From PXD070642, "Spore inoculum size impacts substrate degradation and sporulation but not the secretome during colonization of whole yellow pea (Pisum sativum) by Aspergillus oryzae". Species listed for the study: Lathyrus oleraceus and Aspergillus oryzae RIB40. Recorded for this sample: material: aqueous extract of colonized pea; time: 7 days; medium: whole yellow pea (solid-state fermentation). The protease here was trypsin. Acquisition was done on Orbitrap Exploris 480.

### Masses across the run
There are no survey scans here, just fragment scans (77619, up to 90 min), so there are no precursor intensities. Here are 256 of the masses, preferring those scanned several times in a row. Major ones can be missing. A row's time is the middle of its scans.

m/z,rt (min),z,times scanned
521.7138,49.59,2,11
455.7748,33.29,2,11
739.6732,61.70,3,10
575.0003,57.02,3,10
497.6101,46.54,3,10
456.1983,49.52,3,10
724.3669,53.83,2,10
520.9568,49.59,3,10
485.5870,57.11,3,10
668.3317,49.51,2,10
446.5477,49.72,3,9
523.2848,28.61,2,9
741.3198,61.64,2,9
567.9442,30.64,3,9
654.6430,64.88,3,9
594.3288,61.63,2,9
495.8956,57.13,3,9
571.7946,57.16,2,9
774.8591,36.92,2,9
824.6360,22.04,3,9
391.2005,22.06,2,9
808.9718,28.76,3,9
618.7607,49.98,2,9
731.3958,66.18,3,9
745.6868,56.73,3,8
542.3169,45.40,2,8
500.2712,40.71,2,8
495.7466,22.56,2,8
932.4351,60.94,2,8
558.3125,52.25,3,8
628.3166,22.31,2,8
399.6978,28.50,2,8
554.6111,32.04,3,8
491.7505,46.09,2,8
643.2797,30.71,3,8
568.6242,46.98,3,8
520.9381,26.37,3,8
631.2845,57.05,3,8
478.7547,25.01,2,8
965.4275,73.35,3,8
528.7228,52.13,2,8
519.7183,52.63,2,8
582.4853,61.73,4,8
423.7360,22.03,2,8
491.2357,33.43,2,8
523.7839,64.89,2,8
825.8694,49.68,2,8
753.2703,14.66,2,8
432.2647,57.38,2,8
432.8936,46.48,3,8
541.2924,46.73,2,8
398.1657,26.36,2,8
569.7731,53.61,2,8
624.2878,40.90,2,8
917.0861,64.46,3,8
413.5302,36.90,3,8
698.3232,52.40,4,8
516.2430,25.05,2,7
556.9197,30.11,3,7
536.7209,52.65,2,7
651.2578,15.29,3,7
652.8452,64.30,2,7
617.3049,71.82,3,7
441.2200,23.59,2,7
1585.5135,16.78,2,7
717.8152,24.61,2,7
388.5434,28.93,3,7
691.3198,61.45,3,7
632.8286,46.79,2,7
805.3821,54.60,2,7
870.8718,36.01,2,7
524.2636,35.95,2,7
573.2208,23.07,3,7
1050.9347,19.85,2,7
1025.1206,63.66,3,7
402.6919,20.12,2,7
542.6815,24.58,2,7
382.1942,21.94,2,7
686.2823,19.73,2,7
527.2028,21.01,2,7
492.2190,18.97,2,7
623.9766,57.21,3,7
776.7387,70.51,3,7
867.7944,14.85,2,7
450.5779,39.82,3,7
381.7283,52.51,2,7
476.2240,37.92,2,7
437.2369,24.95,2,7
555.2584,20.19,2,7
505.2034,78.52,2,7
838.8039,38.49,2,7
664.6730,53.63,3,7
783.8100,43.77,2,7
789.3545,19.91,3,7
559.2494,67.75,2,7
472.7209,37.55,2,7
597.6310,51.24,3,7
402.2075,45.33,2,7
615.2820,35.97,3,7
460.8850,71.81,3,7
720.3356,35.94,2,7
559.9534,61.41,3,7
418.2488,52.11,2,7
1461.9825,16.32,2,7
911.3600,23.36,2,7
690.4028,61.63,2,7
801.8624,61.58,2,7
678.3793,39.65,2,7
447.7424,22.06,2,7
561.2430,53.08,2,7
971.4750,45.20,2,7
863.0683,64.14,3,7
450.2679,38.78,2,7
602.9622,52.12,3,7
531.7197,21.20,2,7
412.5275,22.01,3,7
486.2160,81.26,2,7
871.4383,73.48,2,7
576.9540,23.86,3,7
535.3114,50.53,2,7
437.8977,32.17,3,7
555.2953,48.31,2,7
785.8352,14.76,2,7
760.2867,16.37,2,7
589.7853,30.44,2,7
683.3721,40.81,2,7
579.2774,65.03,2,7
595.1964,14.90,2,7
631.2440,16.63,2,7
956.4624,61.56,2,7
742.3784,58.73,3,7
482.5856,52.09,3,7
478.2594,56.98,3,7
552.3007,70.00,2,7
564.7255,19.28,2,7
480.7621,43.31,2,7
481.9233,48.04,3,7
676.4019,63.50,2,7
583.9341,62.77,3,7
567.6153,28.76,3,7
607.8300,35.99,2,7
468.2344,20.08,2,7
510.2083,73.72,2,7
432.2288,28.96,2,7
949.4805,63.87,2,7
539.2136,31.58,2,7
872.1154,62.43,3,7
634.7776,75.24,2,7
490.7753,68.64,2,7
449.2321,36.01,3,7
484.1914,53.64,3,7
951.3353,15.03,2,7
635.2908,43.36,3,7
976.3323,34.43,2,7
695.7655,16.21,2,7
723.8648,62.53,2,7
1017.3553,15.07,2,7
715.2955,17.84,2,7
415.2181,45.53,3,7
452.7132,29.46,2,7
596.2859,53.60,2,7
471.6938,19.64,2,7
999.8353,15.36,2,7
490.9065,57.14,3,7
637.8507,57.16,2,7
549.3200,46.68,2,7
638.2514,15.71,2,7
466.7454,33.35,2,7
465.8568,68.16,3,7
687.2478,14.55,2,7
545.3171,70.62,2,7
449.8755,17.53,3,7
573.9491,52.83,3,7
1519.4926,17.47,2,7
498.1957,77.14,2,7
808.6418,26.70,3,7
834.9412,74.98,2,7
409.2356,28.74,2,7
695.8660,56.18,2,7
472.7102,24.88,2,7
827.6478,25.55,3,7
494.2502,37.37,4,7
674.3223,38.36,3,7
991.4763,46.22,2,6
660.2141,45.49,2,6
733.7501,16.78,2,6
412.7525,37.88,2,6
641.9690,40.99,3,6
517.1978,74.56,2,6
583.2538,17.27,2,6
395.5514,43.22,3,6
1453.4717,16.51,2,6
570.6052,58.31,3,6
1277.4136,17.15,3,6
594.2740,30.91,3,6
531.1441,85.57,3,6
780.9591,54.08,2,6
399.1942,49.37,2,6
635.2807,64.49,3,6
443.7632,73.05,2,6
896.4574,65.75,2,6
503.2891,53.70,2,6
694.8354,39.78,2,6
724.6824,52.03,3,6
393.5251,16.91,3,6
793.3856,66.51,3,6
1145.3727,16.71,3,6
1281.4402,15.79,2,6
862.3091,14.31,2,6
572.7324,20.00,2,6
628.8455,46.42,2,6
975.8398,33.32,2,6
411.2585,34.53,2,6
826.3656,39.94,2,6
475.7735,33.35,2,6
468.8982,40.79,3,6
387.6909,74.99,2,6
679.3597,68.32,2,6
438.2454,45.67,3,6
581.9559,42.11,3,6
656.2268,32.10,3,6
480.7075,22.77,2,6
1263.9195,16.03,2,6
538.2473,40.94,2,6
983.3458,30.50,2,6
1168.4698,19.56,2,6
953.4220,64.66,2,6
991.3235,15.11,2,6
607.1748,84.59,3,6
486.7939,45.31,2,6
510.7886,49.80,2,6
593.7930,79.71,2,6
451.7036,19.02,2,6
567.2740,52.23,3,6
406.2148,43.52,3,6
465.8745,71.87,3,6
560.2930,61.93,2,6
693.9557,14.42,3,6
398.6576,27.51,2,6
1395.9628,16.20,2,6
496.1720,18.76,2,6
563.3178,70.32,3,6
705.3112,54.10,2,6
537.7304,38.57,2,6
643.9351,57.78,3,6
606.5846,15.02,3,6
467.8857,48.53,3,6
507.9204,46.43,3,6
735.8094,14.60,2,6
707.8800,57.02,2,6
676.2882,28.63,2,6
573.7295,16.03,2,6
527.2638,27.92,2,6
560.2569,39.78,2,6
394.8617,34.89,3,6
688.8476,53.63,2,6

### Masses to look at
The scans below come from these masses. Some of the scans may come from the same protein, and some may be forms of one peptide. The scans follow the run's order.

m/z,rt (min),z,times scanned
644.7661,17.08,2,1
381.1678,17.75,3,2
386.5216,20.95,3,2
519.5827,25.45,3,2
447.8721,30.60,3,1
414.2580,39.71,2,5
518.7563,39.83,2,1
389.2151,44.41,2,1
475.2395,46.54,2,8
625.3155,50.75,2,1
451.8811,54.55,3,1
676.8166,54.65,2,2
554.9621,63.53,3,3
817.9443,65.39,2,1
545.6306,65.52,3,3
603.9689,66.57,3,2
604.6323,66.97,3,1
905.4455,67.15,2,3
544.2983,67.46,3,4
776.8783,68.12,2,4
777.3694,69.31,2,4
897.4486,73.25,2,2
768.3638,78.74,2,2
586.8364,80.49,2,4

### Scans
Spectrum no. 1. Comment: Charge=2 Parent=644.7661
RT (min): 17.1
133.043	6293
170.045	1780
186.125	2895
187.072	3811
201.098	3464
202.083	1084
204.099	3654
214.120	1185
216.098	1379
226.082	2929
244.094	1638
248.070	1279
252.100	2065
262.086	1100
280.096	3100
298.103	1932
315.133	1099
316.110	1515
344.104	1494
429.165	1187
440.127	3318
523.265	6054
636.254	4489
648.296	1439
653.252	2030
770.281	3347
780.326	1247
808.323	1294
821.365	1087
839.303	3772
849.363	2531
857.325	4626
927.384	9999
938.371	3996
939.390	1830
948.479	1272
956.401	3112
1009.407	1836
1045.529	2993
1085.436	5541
Best hit: NVC[Carbamidomethyl]HGSDSVENA (probable, 90%)
What each peak is:
imm(C(cam)) 133.043
a2 186.125
y2-NH3 187.072
y2 204.099
b2 214.120
y3-H2O 315.133
b8++ 429.165
parent-NH3++ 636.254
b8 857.325
b9 956.401
b10 1085.436

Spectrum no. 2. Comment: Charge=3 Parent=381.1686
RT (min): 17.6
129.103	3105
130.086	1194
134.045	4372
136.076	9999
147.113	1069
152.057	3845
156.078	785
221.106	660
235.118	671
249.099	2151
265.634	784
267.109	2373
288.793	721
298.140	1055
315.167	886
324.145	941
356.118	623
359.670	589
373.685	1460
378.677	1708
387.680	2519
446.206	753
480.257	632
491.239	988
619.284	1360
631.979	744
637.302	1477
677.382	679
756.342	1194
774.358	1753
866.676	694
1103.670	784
Best hit: EHLEQHYAD (confident, 98%)
What each peak is:
y1 134.045
imm(Y) 136.076
b2-H2O 249.099
b2 267.109
b6-H2O++ 378.677
b6++ 387.680
b5-H2O 619.284
b5 637.302
b6-H2O 756.342
b6 774.358

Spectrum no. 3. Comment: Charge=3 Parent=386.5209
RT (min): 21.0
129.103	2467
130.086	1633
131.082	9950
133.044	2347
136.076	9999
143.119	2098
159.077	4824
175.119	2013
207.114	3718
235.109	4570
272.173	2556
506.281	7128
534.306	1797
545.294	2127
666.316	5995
Best hit: SAYAVC[Carbamidomethyl]PHPR (confident, 99%)
What each peak is:
a2 131.082
imm(C(cam)) 133.044
imm(Y) 136.076
b2 159.077
y1 175.119
int AY-CO 207.114
int AY 235.109
y2 272.173
y4 506.281
y5 666.316

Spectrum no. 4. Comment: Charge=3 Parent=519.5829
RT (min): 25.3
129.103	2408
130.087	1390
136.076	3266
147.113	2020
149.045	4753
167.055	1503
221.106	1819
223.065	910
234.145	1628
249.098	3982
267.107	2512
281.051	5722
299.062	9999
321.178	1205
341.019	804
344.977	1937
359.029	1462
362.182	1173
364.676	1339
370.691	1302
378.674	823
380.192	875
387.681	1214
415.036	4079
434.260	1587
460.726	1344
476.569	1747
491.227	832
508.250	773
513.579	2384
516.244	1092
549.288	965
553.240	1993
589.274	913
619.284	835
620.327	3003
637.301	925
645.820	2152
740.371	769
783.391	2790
Compared with scan 2, the neutral mass is about 415.24 Da heavier. The peaks in common include scan 2's b2, b5 and b6++. Moved by the same mass: that scan's y1 to 549.288 (y5 here).
Best hit: EHLEQHYADLSSK (confident, 99%)
What each peak is:
y1-H2O 129.103
y1-NH3 130.087
imm(Y) 136.076
y1 147.113
y2 234.145
b2-H2O 249.098
b2 267.107
y3 321.178
b3-H2O 362.182
b6-H2O++ 378.674
b3 380.192
b6++ 387.681
y4 434.260
y8++ 460.726
y12+++ 476.569
b4-H2O 491.227
int HLEQ 508.250
parent-H2O+++ 513.579
y9-NH3++ 516.244
y5 549.288
b9-H2O++ 553.240
y10++ 589.274
b5-H2O 619.284
y6 620.327
b5 637.301
y11++ 645.820
y7 783.391

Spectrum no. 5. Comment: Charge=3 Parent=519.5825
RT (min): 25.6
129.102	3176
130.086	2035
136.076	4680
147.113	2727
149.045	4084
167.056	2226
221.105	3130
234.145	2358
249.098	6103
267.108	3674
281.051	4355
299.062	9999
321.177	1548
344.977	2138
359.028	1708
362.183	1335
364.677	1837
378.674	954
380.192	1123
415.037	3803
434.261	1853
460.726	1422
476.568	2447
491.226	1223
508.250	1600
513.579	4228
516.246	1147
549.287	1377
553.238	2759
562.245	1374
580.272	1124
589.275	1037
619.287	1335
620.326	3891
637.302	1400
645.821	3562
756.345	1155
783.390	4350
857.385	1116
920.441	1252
The same precursor as scan 4 and at about the same time. Shared peaks include that scan's y4, y5, y6, y7, y8++, y10++, y11++ and y12+++.
Best hit: EHLEQHYADLSSK (confident, 99%)
What each peak is:
y1-H2O 129.102
y1-NH3 130.086
imm(Y) 136.076
y1 147.113
y2 234.145
b2-H2O 249.098
b2 267.108
y3 321.177
b3-H2O 362.183
b6-H2O++ 378.674
b3 380.192
y4 434.261
y8++ 460.726
y12+++ 476.568
b4-H2O 491.226
int HLEQ 508.250
parent-H2O+++ 513.579
y9-NH3++ 516.246
y5 549.287
b9-H2O++ 553.238
b9++ 562.245
y10-H2O++ 580.272
y10++ 589.275
b5-H2O 619.287
y6 620.326
b5 637.302
y11++ 645.821
b6-H2O 756.345
y7 783.390
y8 920.441

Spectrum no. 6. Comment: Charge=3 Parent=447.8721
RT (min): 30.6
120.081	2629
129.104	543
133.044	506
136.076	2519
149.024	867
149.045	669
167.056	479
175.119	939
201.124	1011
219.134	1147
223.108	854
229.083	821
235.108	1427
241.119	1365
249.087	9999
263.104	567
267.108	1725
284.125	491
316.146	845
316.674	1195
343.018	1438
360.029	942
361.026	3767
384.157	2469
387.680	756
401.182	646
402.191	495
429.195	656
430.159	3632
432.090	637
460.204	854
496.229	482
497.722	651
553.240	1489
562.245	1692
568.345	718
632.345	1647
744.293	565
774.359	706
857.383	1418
Best hit: EHLEQHYADLS (possible, 40%)
What each peak is:
imm(Y) 136.076
y2-H2O 201.124
y2 219.134
b2 267.108
b6++ 387.680
b7-H2O++ 460.204
b9-H2O++ 553.240
b9++ 562.245
b6 774.359

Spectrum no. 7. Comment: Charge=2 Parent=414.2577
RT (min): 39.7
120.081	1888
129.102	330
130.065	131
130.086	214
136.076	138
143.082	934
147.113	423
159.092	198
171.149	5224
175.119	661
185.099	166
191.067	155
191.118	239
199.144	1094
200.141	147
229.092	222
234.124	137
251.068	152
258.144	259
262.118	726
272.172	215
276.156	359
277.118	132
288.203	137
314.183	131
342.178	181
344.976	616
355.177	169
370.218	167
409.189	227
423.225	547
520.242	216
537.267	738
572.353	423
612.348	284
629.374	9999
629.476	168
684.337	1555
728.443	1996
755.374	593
Best hit: VVGGNLLR (confident, 99%)
What each peak is:
a2 171.149
y1 175.119
b2 199.144
int GGN 229.092
y2 288.203
int GGNL 342.178
y5 572.353
y6-NH3 612.348
y6 629.374
y7 728.443
Probably co-isolated: AAFNFEK (2+, m/z 413.71): b2 143.082, y1 147.113, y2 276.156, y3 423.225, y4 537.267, y5 684.337, y6 755.374

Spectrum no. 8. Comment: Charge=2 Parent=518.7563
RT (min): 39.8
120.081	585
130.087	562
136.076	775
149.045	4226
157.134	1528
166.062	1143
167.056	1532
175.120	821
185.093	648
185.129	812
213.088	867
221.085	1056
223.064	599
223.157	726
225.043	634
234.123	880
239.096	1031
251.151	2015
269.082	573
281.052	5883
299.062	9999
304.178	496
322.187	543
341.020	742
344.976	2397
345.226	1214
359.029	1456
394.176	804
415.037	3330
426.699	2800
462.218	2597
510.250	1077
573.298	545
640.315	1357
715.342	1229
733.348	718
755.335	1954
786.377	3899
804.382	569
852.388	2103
Best hit: IAPDFVSC[Carbamidomethyl]K (confident, 99%)
What each peak is:
imm(F) 120.081
y1-NH3 130.087
a2 157.134
b2 185.129
y3 394.176
y7++ 426.699
y8++ 462.218
parent-NH3++ 510.250
y5 640.315
y6 755.335
y7 852.388

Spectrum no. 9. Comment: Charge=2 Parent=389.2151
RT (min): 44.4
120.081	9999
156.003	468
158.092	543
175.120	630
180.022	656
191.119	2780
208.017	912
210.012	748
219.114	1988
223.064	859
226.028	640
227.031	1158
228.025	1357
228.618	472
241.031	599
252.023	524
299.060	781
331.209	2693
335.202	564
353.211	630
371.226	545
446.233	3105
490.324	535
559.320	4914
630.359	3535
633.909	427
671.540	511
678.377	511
Best hit: FAIDVGR (confident, 99%)
What each peak is:
imm(F) 120.081
y1-NH3 158.092
y1 175.120
a2 191.119
b2 219.114
y3 331.209
y4 446.233
y5 559.320
y6 630.359

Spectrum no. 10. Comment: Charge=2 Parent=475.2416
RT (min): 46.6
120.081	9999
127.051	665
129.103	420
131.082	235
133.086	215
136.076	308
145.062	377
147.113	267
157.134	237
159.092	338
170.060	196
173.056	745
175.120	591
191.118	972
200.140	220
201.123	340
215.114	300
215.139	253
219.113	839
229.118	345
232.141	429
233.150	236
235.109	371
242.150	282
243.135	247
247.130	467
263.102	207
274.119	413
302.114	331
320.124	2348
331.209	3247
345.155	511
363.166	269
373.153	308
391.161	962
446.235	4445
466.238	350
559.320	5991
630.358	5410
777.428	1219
Compared with scan 9, the neutral mass is about 172.05 Da heavier. The peaks in common include scan 9's y1, y3, y4, y5 and y6. Moved by the same mass: scan 9's b2 to 391.161 (b4 here).
Best hit: GDFAIDVGR (confident, 99%)
What each peak is:
imm(F) 120.081
a2 145.062
b2 173.056
y1 175.120
int FA-CO 191.118
int ID-CO 201.123
y2-NH3 215.114
int FA 219.113
int ID 229.118
y2 232.141
int DF-CO 235.109
int DF 263.102
b3-H2O 302.114
b3 320.124
y3 331.209
a4 363.166
b4-H2O 373.153
b4 391.161
y4 446.235
parent-H2O++ 466.238
y5 559.320
y6 630.358
y7 777.428

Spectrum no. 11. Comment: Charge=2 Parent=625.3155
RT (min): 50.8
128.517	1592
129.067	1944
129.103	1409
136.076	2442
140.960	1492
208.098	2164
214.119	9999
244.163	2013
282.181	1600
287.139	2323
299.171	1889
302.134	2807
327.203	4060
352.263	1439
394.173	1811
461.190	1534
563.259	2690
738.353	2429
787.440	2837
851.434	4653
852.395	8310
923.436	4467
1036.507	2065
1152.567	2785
Best hit: VNIAPDFVSC[Carbamidomethyl]K (probable, 90%)
What each peak is:
y1-H2O 129.103
b2 214.119
int IAP 282.181
int NIA 299.171
b3 327.203
y3 394.173
y7 852.395
y8 923.436
y9 1036.507

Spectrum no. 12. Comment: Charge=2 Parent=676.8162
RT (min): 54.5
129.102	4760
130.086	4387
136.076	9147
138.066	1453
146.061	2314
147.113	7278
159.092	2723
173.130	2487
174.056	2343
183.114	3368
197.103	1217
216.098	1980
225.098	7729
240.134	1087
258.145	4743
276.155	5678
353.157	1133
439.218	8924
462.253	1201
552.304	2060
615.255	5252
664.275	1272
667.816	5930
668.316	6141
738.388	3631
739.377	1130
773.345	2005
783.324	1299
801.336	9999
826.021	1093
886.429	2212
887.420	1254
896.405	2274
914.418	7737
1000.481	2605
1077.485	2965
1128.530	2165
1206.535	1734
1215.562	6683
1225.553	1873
Best hit: HSQFDWIYEK (confident, 99%)
What each peak is:
y1-H2O 129.102
y1-NH3 130.086
imm(Y) 136.076
y1 147.113
imm(W) 159.092
a2 197.103
int SQ 216.098
b2 225.098
y2-H2O 258.145
y2 276.155
b3 353.157
y3 439.218
y4 552.304
b5 615.255
parent-H2O++ 667.816
parent-NH3++ 668.316
y5 738.388
b6-H2O 783.324
b6 801.336
b7-H2O 896.405
b7 914.418
y7 1000.481
b8 1077.485
y8 1128.530
b9 1206.535
y9 1215.562

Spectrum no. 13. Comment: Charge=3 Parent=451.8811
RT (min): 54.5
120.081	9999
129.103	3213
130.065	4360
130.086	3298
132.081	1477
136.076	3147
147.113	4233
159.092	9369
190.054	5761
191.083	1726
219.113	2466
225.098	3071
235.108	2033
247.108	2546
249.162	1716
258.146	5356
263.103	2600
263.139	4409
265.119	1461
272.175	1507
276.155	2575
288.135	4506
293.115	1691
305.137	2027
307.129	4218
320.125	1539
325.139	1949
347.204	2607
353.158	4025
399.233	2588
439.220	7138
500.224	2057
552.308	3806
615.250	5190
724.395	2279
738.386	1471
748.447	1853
Best hit: HSQFDWIYEK via the M+1 peak (confident, 99%)
What each peak is:
imm(F) 120.081
y1-H2O 129.103
y2-NH3++ 130.065
y1-NH3 130.086
imm(Y) 136.076
y1 147.113
imm(W) 159.092
b2 225.098
int FD-CO 235.108
y2-H2O 258.146
int FD 263.103
int YE-CO 265.119
y2 276.155
int YE 293.115
b3 353.158
y3 439.220
b4 500.224
y4 552.308
b5 615.250
y5 738.386

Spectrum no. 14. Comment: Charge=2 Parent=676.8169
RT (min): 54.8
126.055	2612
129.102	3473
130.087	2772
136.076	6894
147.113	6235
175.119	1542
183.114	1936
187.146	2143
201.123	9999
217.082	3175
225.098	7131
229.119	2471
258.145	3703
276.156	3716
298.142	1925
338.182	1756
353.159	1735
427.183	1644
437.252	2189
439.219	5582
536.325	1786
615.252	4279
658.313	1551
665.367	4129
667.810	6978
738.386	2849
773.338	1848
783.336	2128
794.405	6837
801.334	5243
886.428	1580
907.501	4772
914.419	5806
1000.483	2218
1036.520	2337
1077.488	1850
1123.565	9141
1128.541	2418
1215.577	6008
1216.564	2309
Same precursor as scan 12 and at about the same time. Recurring here: that scan's b8, y1, y2, y3, y5, y7, y8 and y9.
Best hit: HSQFDWIYEK (confident, 99%)
What each peak is:
y1-H2O 129.102
y1-NH3 130.087
imm(Y) 136.076
y1 147.113
b2 225.098
y2-H2O 258.145
y2 276.156
b3 353.159
y3 439.219
b5 615.252
parent-H2O++ 667.810
y5 738.386
a6 773.338
b6 801.334
a7 886.428
b7 914.419
y7 1000.483
b8 1077.488
y8 1128.541
y9 1215.577
Probably co-isolated: EVSELEEVVYR (2+, m/z 676.34): y1 175.119, b2 229.119, y2 338.182, y3 437.252, y4 536.325, y5 665.367, y6 794.405, y9 1123.565

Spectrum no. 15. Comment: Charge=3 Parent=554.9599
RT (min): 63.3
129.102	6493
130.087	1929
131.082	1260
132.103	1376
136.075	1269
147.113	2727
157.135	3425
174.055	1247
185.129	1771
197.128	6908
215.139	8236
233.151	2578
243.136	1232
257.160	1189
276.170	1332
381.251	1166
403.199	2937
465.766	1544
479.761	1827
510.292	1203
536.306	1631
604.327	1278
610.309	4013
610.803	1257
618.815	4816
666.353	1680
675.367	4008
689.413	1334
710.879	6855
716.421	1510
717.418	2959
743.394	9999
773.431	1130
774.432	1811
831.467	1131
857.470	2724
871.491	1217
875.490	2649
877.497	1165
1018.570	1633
Best hit: EIALW[Dioxidation]FKPEELQK (probable, 90%)
What each peak is:
y1-H2O 129.102
y1-NH3 130.087
y1 147.113
int IA-CO 157.135
int IA 185.129
a2 215.139
b2 243.136
y2-H2O 257.160
int FK 276.170
int ALW[Dioxidation] 403.199
y9-NH3++ 610.309
y9++ 618.815
y10-H2O++ 666.353
y10++ 675.367
y11++ 710.879
y6 743.394
y7 871.491
y8 1018.570

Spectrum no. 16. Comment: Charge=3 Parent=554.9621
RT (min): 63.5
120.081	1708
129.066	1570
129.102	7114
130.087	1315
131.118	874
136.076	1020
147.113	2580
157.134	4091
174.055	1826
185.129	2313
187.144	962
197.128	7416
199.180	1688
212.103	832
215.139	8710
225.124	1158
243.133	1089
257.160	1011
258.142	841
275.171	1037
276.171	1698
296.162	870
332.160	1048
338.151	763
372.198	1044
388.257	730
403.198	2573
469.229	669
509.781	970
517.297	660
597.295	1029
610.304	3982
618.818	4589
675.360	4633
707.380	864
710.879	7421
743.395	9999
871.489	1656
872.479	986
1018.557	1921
Same precursor as scan 15 and at about the same time. Shared peaks include that scan's b2, y1, y6, y7, y8, y9++, y10++ and y11++.
Best hit: EIALW[Dioxidation]FKPEELQK (probable, 90%)
What each peak is:
imm(F) 120.081
y1-H2O 129.102
y1-NH3 130.087
y1 147.113
int IA-CO 157.134
int IA 185.129
a2 215.139
b2-H2O 225.124
b2 243.133
y2-H2O 257.160
y2-NH3 258.142
y2 275.171
int FK 276.171
b3-H2O 296.162
int LW[Dioxidation] 332.160
y6++ 372.198
y3 388.257
int ALW[Dioxidation] 403.198
int PEEL 469.229
y8++ 509.781
y4 517.297
y9-NH3++ 610.304
y9++ 618.818
y10++ 675.360
y11++ 710.879
y6 743.395
y7 871.489
y8 1018.557

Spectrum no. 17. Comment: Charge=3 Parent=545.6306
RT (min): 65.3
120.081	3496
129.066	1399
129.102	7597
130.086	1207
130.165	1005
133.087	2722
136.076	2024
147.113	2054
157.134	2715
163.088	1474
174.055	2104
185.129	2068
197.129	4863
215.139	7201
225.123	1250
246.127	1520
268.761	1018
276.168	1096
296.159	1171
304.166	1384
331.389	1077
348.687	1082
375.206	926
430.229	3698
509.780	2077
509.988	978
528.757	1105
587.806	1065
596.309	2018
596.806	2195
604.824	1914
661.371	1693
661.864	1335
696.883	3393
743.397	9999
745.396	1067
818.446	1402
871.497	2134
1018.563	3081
Against scan 15, this peptide measures about 27.99 Da lighter. Shared peaks include that scan's y1, y6, y7 and y8. Shifted by that mass, divided by the ion's charge: that scan's y9++ to 604.824, y10++ to 661.371, y11++ to 696.883.
Best hit: EIALW[Trp->Kynurenin]FKPEELQK (probable, 90%)
What each peak is:
imm(F) 120.081
y1-H2O 129.102
y1-NH3 130.086
y1 147.113
int IA-CO 157.134
int IA 185.129
a2 215.139
b2-H2O 225.123
b3-H2O 296.159
int LW[Trp->Kynurenin] 304.166
int ALW[Trp->Kynurenin] 375.206
y8++ 509.780
y9-NH3++ 596.309
y9-NH3++ iso1 596.806
y9++ 604.824
y10++ 661.371
y11++ 696.883
y6 743.397
y7 871.497
y8 1018.563

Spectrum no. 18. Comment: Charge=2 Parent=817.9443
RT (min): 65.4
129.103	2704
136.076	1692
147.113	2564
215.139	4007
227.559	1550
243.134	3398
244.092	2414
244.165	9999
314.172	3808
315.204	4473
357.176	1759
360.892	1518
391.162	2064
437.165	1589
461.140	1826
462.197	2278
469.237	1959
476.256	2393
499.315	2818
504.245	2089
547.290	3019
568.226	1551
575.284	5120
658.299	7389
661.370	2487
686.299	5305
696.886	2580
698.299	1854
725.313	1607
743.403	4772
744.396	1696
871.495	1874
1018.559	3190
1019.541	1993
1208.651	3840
Same neutral mass as scan 17, in a different charge state and at about the same time. The peaks in common include that scan's y1, y6, y7, y8, y10++ and y11++.
Best hit: EIALW[Trp->Kynurenin]FKPEELQK (probable, 90%)
What each peak is:
y1-H2O 129.103
y1 147.113
a2 215.139
b2 243.134
b3 314.172
y10++ 661.370
y11++ 696.886
y6 743.403
y7 871.495
y8 1018.559
y9 1208.651

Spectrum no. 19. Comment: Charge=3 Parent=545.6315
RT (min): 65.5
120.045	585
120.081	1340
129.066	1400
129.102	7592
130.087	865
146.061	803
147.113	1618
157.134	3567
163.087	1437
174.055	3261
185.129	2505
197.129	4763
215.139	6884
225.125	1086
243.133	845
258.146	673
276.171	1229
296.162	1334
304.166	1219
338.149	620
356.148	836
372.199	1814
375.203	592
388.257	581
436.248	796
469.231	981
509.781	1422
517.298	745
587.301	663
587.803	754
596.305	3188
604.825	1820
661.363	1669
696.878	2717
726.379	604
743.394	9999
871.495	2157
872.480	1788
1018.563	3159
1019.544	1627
The same neutral mass as scan 18, at another charge and at about the same time. The peaks in common include scan 18's b2, y1, y6, y7, y8, y10++ and y11++.
Best hit: EIALW[Trp->Kynurenin]FKPEELQK (probable, 90%)
What each peak is:
imm(F) 120.081
y1-H2O 129.102
y1-NH3 130.087
y1 147.113
int IA-CO 157.134
int IA 185.129
a2 215.139
b2-H2O 225.125
b2 243.133
y2-NH3 258.146
int FK 276.171
b3-H2O 296.162
int LW[Trp->Kynurenin] 304.166
int W[Trp->Kynurenin]F 338.149
int PEE 356.148
y6++ 372.199
int ALW[Trp->Kynurenin] 375.203
y3 388.257
y7++ 436.248
int PEEL 469.231
y8++ 509.781
y4 517.298
y9-NH3++ 596.305
y9++ 604.825
y10++ 661.363
y11++ 696.878
y6 743.394
y7 871.495
y8 1018.563

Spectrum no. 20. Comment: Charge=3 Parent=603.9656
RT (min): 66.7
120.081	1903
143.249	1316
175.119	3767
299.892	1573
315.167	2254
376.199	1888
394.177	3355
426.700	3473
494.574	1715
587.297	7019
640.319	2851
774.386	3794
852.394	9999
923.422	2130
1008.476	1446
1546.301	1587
Relative to scan 11, this peptide measures about 560.26 Da heavier. Shared peaks include that scan's y3, y7 and y8. Moved by the same mass: that scan's b2 to 774.386 (b7 here).
Best hit: NSLVM[Oxidation]VNIAPDFVSC[Carbamidomethyl]K (probable, 90%)
What each peak is:
imm(F) 120.081
b3 315.167
y3 394.177
y7++ 426.700
y5 640.319
b7 774.386
y7 852.394
y8 923.422

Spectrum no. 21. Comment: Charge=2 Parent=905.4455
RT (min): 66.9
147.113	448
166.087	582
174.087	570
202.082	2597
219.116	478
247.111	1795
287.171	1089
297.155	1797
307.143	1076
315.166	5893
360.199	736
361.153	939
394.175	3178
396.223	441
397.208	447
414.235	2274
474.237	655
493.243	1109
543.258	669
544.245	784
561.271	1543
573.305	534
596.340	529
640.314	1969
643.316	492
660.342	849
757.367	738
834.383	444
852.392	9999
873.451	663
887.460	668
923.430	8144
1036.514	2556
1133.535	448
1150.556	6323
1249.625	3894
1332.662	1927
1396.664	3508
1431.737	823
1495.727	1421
Same neutral mass as scan 20, at another charge and at about the same time. Recurring here: scan 20's b3, y3, y5, y7 and y8.
Best hit: NSLVM[Oxidation]VNIAPDFVSC[Carbamidomethyl]K (confident, 99%)
What each peak is:
y1 147.113
a2 174.087
b2 202.082
int VM[Oxidation]-CO 219.116
int VM[Oxidation] 247.111
a3 287.171
b3-H2O 297.155
y2 307.143
b3 315.166
int M[Oxidation]VN 361.153
y3 394.175
b4-H2O 396.223
b4-NH3 397.208
b4 414.235
int M[Oxidation]VNI 474.237
y4 493.243
b5-H2O 543.258
b5-NH3 544.245
b5 561.271
b6-CH4SO 596.340
y5 640.314
b6-NH3 643.316
b6 660.342
y7-H2O 834.383
y7 852.392
parent-CH4SO++ 873.451
b8 887.460
y8 923.430
y9 1036.514
y10-NH3 1133.535
y10 1150.556
y11 1249.625
y12-CH4SO 1332.662
y12 1396.664
y13-CH4SO 1431.737
y13 1495.727

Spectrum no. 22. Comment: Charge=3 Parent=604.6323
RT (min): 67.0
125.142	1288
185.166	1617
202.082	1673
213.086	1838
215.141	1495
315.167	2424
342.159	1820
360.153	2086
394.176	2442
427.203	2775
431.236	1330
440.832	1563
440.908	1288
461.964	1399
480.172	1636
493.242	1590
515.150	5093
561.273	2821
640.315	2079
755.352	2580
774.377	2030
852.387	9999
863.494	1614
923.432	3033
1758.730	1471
Best hit: NSLVM[Oxidation]VNIAPDFVSC[Carbamidomethyl]K via the M+2 peak (probable, 90%); alternatively NSLVM[Oxidation]VN[Deamidated]IAPDFVSC[Carbamidomethyl]K via the M+1 peak (unlikely, 10%)
A deamidated peptide is hard to tell from a heavier isotope of the unmodified one.
What each peak is under the best match:
b2 202.082
int PD 213.086
b3 315.167
y3 394.176
y4 493.242
b5 561.273
y5 640.315
y6 755.352
b7 774.377
y7 852.387
y8 923.432

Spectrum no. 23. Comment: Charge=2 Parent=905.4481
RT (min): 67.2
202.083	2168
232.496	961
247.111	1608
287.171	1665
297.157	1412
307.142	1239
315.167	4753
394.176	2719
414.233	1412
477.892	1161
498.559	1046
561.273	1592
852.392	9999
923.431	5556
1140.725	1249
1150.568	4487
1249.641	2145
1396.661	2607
Same precursor as scan 21 and at about the same time. Recurring here: scan 21's b5, y2, y3, y7, y8, y10, y11 and y12.
Best hit: NSLVM[Oxidation]VNIAPDFVSC[Carbamidomethyl]K (confident, 99%)
What each peak is:
b2 202.083
int VM[Oxidation] 247.111
a3 287.171
b3-H2O 297.157
y2 307.142
b3 315.167
y3 394.176
b4 414.233
b5 561.273
y7 852.392
y8 923.431
y10 1150.568
y11 1249.641
y12 1396.661

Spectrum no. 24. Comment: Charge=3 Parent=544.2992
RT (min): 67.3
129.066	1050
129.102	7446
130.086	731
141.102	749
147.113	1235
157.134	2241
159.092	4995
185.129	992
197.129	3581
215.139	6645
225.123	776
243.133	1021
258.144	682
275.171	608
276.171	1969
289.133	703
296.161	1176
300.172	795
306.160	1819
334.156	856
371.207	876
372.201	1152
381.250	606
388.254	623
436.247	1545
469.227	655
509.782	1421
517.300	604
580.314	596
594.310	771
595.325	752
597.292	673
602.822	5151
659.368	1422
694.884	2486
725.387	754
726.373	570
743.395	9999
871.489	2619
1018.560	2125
Against scan 17, this peptide measures about 3.99 Da lighter. Shared peaks include that scan's y1, y6, y7, y8 and y8++. Moved by the same mass, divided by the ion's charge: that scan's y9++ to 602.822, y10++ to 659.368, y11++ to 694.884.
Best hit: EIALWFKPEELQK (confident, 99%)
What each peak is:
y1-H2O 129.102
y1-NH3 130.086
y1 147.113
int IA-CO 157.134
imm(W) 159.092
int IA 185.129
a2 215.139
b2-H2O 225.123
b2 243.133
y2-NH3 258.144
y2 275.171
int FK 276.171
b3-H2O 296.161
int LW 300.172
int WF-CO 306.160
int WF 334.156
int ALW 371.207
y6++ 372.201
y3 388.254
y7++ 436.247
int PEEL 469.227
y8++ 509.782
y4 517.300
y9-NH3++ 594.310
b5-H2O 595.325
int PEELQ 597.292
y9++ 602.822
y10++ 659.368
y11++ 694.884
y6-H2O 725.387
y6-NH3 726.373
y6 743.395
y7 871.489
y8 1018.560

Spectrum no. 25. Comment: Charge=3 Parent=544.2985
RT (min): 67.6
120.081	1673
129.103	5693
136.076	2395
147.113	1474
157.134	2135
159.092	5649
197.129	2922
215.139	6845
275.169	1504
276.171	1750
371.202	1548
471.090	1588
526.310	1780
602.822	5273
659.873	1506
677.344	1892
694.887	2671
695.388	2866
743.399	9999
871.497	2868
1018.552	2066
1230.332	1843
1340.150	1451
Same precursor as scan 24 and at about the same time. The peaks in common include that scan's y1, y2, y6, y7, y8, y9++ and y11++.
Best hit: EIALWFKPEELQK (confident, 99%)
What each peak is:
imm(F) 120.081
y1-H2O 129.103
y1 147.113
imm(W) 159.092
a2 215.139
y2 275.169
int FK 276.171
y9++ 602.822
y11++ 694.887
y11++ iso1 695.388
y6 743.399
y7 871.497
y8 1018.552

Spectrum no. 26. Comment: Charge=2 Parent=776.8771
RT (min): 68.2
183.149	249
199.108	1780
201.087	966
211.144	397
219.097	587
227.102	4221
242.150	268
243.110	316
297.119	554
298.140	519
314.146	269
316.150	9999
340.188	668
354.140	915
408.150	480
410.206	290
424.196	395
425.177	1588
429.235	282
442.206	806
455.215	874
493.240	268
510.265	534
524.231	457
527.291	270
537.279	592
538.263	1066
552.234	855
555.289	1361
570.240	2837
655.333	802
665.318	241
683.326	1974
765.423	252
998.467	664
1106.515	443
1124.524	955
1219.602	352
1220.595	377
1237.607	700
Best hit: QANGALPLEDDLPEA (confident, 99%)
What each peak is:
int LP-CO 183.149
int PE-CO 199.108
y2-H2O 201.087
int LP 211.144
y2 219.097
int PE 227.102
int GAL 242.150
int ANG 243.110
b3-NH3 297.119
y3-H2O 298.140
b3 314.146
y3 316.150
int PLE 340.188
b4-NH3 354.140
b5-H2O 424.196
b5-NH3 425.177
y4 429.235
b5 442.206
int PLED 455.215
a6 527.291
b6-H2O 537.279
b6-NH3 538.263
b6 555.289
int PLEDD 570.240
int PLEDDL 683.326
b8 765.423
y9 998.467
b11-H2O 1106.515
b11 1124.524
b12-H2O 1219.602
b12-H2O iso1 1220.595
b12 1237.607

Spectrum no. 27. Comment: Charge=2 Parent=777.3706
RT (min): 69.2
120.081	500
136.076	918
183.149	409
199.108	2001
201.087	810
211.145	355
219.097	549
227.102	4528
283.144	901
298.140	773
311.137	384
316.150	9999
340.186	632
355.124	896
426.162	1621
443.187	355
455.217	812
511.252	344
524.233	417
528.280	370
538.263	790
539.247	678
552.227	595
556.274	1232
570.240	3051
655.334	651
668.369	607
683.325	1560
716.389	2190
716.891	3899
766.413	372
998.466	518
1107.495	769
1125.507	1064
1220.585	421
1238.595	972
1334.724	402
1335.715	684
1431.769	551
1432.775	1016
Compared with scan 26, this peptide measures about 0.99 Da heavier. Shared peaks include that scan's y2, y3 and y9. Moved by the same mass: that scan's b5 to 443.187, b6 to 556.274, b8 to 766.413, b11 to 1125.507, b12 to 1238.595.
Best hit: QAN[Deamidated]GALPLEDDLPEA (probable, 90%)
What each peak is:
int LP-CO 183.149
int PE-CO 199.108
y2-H2O 201.087
int LP 211.145
y2 219.097
int PE 227.102
y3-H2O 298.140
y3 316.150
int PLE 340.186
b4-NH3 355.124
b5-NH3 426.162
b5 443.187
int PLED 455.217
a6 528.280
b6-H2O 538.263
b6-NH3 539.247
b6 556.274
int PLEDD 570.240
int PLEDDL 683.325
b8 766.413
y9 998.466
b11-H2O 1107.495
b11 1125.507
b12-H2O 1220.585
b12 1238.595

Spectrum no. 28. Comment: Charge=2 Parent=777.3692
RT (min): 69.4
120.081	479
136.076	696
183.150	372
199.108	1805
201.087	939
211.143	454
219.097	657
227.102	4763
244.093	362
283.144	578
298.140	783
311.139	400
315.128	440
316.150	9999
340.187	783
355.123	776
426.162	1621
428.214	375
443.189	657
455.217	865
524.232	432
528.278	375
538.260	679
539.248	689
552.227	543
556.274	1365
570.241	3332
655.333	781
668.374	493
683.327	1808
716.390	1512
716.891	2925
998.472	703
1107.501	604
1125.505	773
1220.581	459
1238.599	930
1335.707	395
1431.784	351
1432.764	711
The same precursor as scan 27 and at about the same time. Shared peaks include that scan's b5, b6, b11, b12, y2, y3 and y9.
Best hit: QAN[Deamidated]GALPLEDDLPEA (probable, 90%)
What each peak is:
int LP-CO 183.150
int PE-CO 199.108
y2-H2O 201.087
int LP 211.143
y2 219.097
int PE 227.102
int AN[Deamidated]G 244.093
y3-H2O 298.140
b3 315.128
y3 316.150
int PLE 340.187
b4-NH3 355.123
b5-NH3 426.162
b5 443.189
int PLED 455.217
a6 528.278
b6-H2O 538.260
b6-NH3 539.248
b6 556.274
int PLEDD 570.241
int PLEDDL 683.327
y9 998.472
b11-H2O 1107.501
b11 1125.505
b12-H2O 1220.581
b12 1238.599

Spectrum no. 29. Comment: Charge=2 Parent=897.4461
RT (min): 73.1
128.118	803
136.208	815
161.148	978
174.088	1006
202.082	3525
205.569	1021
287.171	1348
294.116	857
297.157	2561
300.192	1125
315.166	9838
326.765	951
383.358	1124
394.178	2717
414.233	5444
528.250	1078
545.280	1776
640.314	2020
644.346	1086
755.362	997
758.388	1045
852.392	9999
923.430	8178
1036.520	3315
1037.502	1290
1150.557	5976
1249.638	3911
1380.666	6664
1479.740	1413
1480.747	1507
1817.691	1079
Against scan 20, the neutral mass is about 16.00 Da lighter. The peaks in common include that scan's b3, y3, y5, y7 and y8. Moved by the same mass: scan 20's b7 to 758.388.
Best hit: NSLVMVNIAPDFVSC[Carbamidomethyl]K (confident, 99%)
What each peak is:
a2 174.088
b2 202.082
a3 287.171
b3-H2O 297.157
int SLV 300.192
b3 315.166
y3 394.178
b4 414.233
b5-NH3 528.250
b5 545.280
y5 640.314
b6 644.346
b7 758.388
y7 852.392
y8 923.430
y9 1036.520
y10 1150.557
y11 1249.638
y12 1380.666
y13 1479.740
y13 iso1 1480.747

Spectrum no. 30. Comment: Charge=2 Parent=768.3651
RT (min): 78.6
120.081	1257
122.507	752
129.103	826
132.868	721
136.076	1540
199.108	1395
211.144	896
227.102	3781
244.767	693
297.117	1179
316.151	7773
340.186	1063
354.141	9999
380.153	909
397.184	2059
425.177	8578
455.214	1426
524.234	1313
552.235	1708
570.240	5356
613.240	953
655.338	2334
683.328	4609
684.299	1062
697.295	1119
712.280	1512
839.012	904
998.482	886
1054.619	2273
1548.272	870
Relative to scan 26, the neutral mass is about 17.02 Da lighter. Shared peaks include that scan's y3 and y9. Moved by the same mass: that scan's b3 to 297.117, b5 to 425.177.
Best hit: [Gln->pyro-Glu]-QANGALPLEDDLPEA (probable, 90%)
What each peak is:
int PE-CO 199.108
int LP 211.144
int PE 227.102
b3 297.117
y3 316.151
int PLE 340.186
b4 354.141
a5 397.184
b5 425.177
int PLED 455.214
int PLEDD 570.240
int PLEDDL 683.328
y9 998.482

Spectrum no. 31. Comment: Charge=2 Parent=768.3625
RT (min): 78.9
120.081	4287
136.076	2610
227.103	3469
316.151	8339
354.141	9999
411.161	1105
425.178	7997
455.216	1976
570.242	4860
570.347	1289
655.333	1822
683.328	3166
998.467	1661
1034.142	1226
Same precursor as scan 30 and at about the same time. The peaks in common include scan 30's b4, b5, y3 and y9.
Best hit: [Gln->pyro-Glu]-QANGALPLEDDLPEA (probable, 90%)
What each peak is:
int PE 227.103
y3 316.151
b4 354.141
b5 425.178
int PLED 455.216
int PLEDD 570.242
int PLEDDL 683.328
y9 998.467

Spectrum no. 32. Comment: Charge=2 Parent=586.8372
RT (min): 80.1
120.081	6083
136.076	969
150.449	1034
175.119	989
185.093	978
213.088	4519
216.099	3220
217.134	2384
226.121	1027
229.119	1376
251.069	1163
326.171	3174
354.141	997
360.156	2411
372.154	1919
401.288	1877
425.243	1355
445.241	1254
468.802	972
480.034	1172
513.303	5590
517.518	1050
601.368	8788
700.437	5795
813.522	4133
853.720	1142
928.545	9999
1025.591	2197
Best hit: FPDLVAELLR (confident, 99%)
What each peak is:
imm(F) 120.081
y1 175.119
int PD-CO 185.093
int PD 213.088
a2 217.134
int DL 229.119
int PDL 326.171
b3 360.156
y3 401.288
int PDLV 425.243
y9++ 513.303
y5 601.368
y6 700.437
y7 813.522
y8 928.545

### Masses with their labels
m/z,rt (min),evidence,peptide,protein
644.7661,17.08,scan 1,NVC[Carbamidomethyl]HGSDSVENA,Nucleoside diphosphate kinase (Q2UA38)
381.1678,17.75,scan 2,EHLEQHYAD,Nucleoside diphosphate kinase (Q2UA38)
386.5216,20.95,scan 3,SAYAVC[Carbamidomethyl]PHPR,Dipeptidase (Q2UHJ0)
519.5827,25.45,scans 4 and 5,EHLEQHYADLSSK,Nucleoside diphosphate kinase (Q2UA38)
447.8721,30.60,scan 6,EHLEQHYADLS (only a guess),"Nucleoside diphosphate kinase (Q2UA38), if the peptide is right"
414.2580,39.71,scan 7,VVGGNLLR,Dipeptidase (Q2UHJ0)
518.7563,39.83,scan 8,IAPDFVSC[Carbamidomethyl]K,Dipeptidase (Q2UHJ0)
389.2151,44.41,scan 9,FAIDVGR,Nucleoside diphosphate kinase (Q2UA38)
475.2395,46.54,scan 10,GDFAIDVGR,Nucleoside diphosphate kinase (Q2UA38)
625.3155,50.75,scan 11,VNIAPDFVSC[Carbamidomethyl]K,Dipeptidase (Q2UHJ0)
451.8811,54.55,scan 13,HSQFDWIYEK via the M+1 peak,Nucleoside diphosphate kinase (Q2UA38)
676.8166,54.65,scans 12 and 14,HSQFDWIYEK,Nucleoside diphosphate kinase (Q2UA38)
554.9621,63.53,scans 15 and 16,EIALW[Dioxidation]FKPEELQK,Nucleoside diphosphate kinase (Q2UA38)
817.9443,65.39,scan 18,EIALW[Trp->Kynurenin]FKPEELQK,Nucleoside diphosphate kinase (Q2UA38)
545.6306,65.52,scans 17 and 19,EIALW[Trp->Kynurenin]FKPEELQK,Nucleoside diphosphate kinase (Q2UA38)
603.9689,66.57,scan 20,NSLVM[Oxidation]VNIAPDFVSC[Carbamidomethyl]K,Dipeptidase (Q2UHJ0)
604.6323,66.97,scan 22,NSLVM[Oxidation]VNIAPDFVSC[Carbamidomethyl]K via the M+2 peak,Dipeptidase (Q2UHJ0)
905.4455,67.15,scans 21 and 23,NSLVM[Oxidation]VNIAPDFVSC[Carbamidomethyl]K,Dipeptidase (Q2UHJ0)
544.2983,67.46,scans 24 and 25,EIALWFKPEELQK,Nucleoside diphosphate kinase (Q2UA38)
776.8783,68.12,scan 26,QANGALPLEDDLPEA,Dipeptidase (Q2UHJ0)
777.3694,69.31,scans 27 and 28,QAN[Deamidated]GALPLEDDLPEA,Dipeptidase (Q2UHJ0)
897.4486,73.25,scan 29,NSLVMVNIAPDFVSC[Carbamidomethyl]K,Dipeptidase (Q2UHJ0)
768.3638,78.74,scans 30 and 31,[Gln->pyro-Glu]-QANGALPLEDDLPEA,Dipeptidase (Q2UHJ0)
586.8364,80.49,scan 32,FPDLVAELLR,Dipeptidase (Q2UHJ0)

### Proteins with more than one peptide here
- Scans 1, 2, 4, 5, 9, 10, 12, 13, 14, 15, 16, 17, 18, 19, 24 and 25: 7 peptides of Nucleoside diphosphate kinase (AO090102000558, Q2UA38). These scans cover residues 45-57, 105-125, 128-140 and 143-152 of its 153 residues. Scan 6 may belong here too.
- Scans 3, 7, 8, 11, 20, 21, 22, 23, 26, 27, 28, 29, 30, 31 and 32: 7 peptides of Dipeptidase (AO090023000428, Q2UHJ0). These scans cover residues 233-242, 256-271, 330-339, 350-357 and 370-384 of its 384 residues.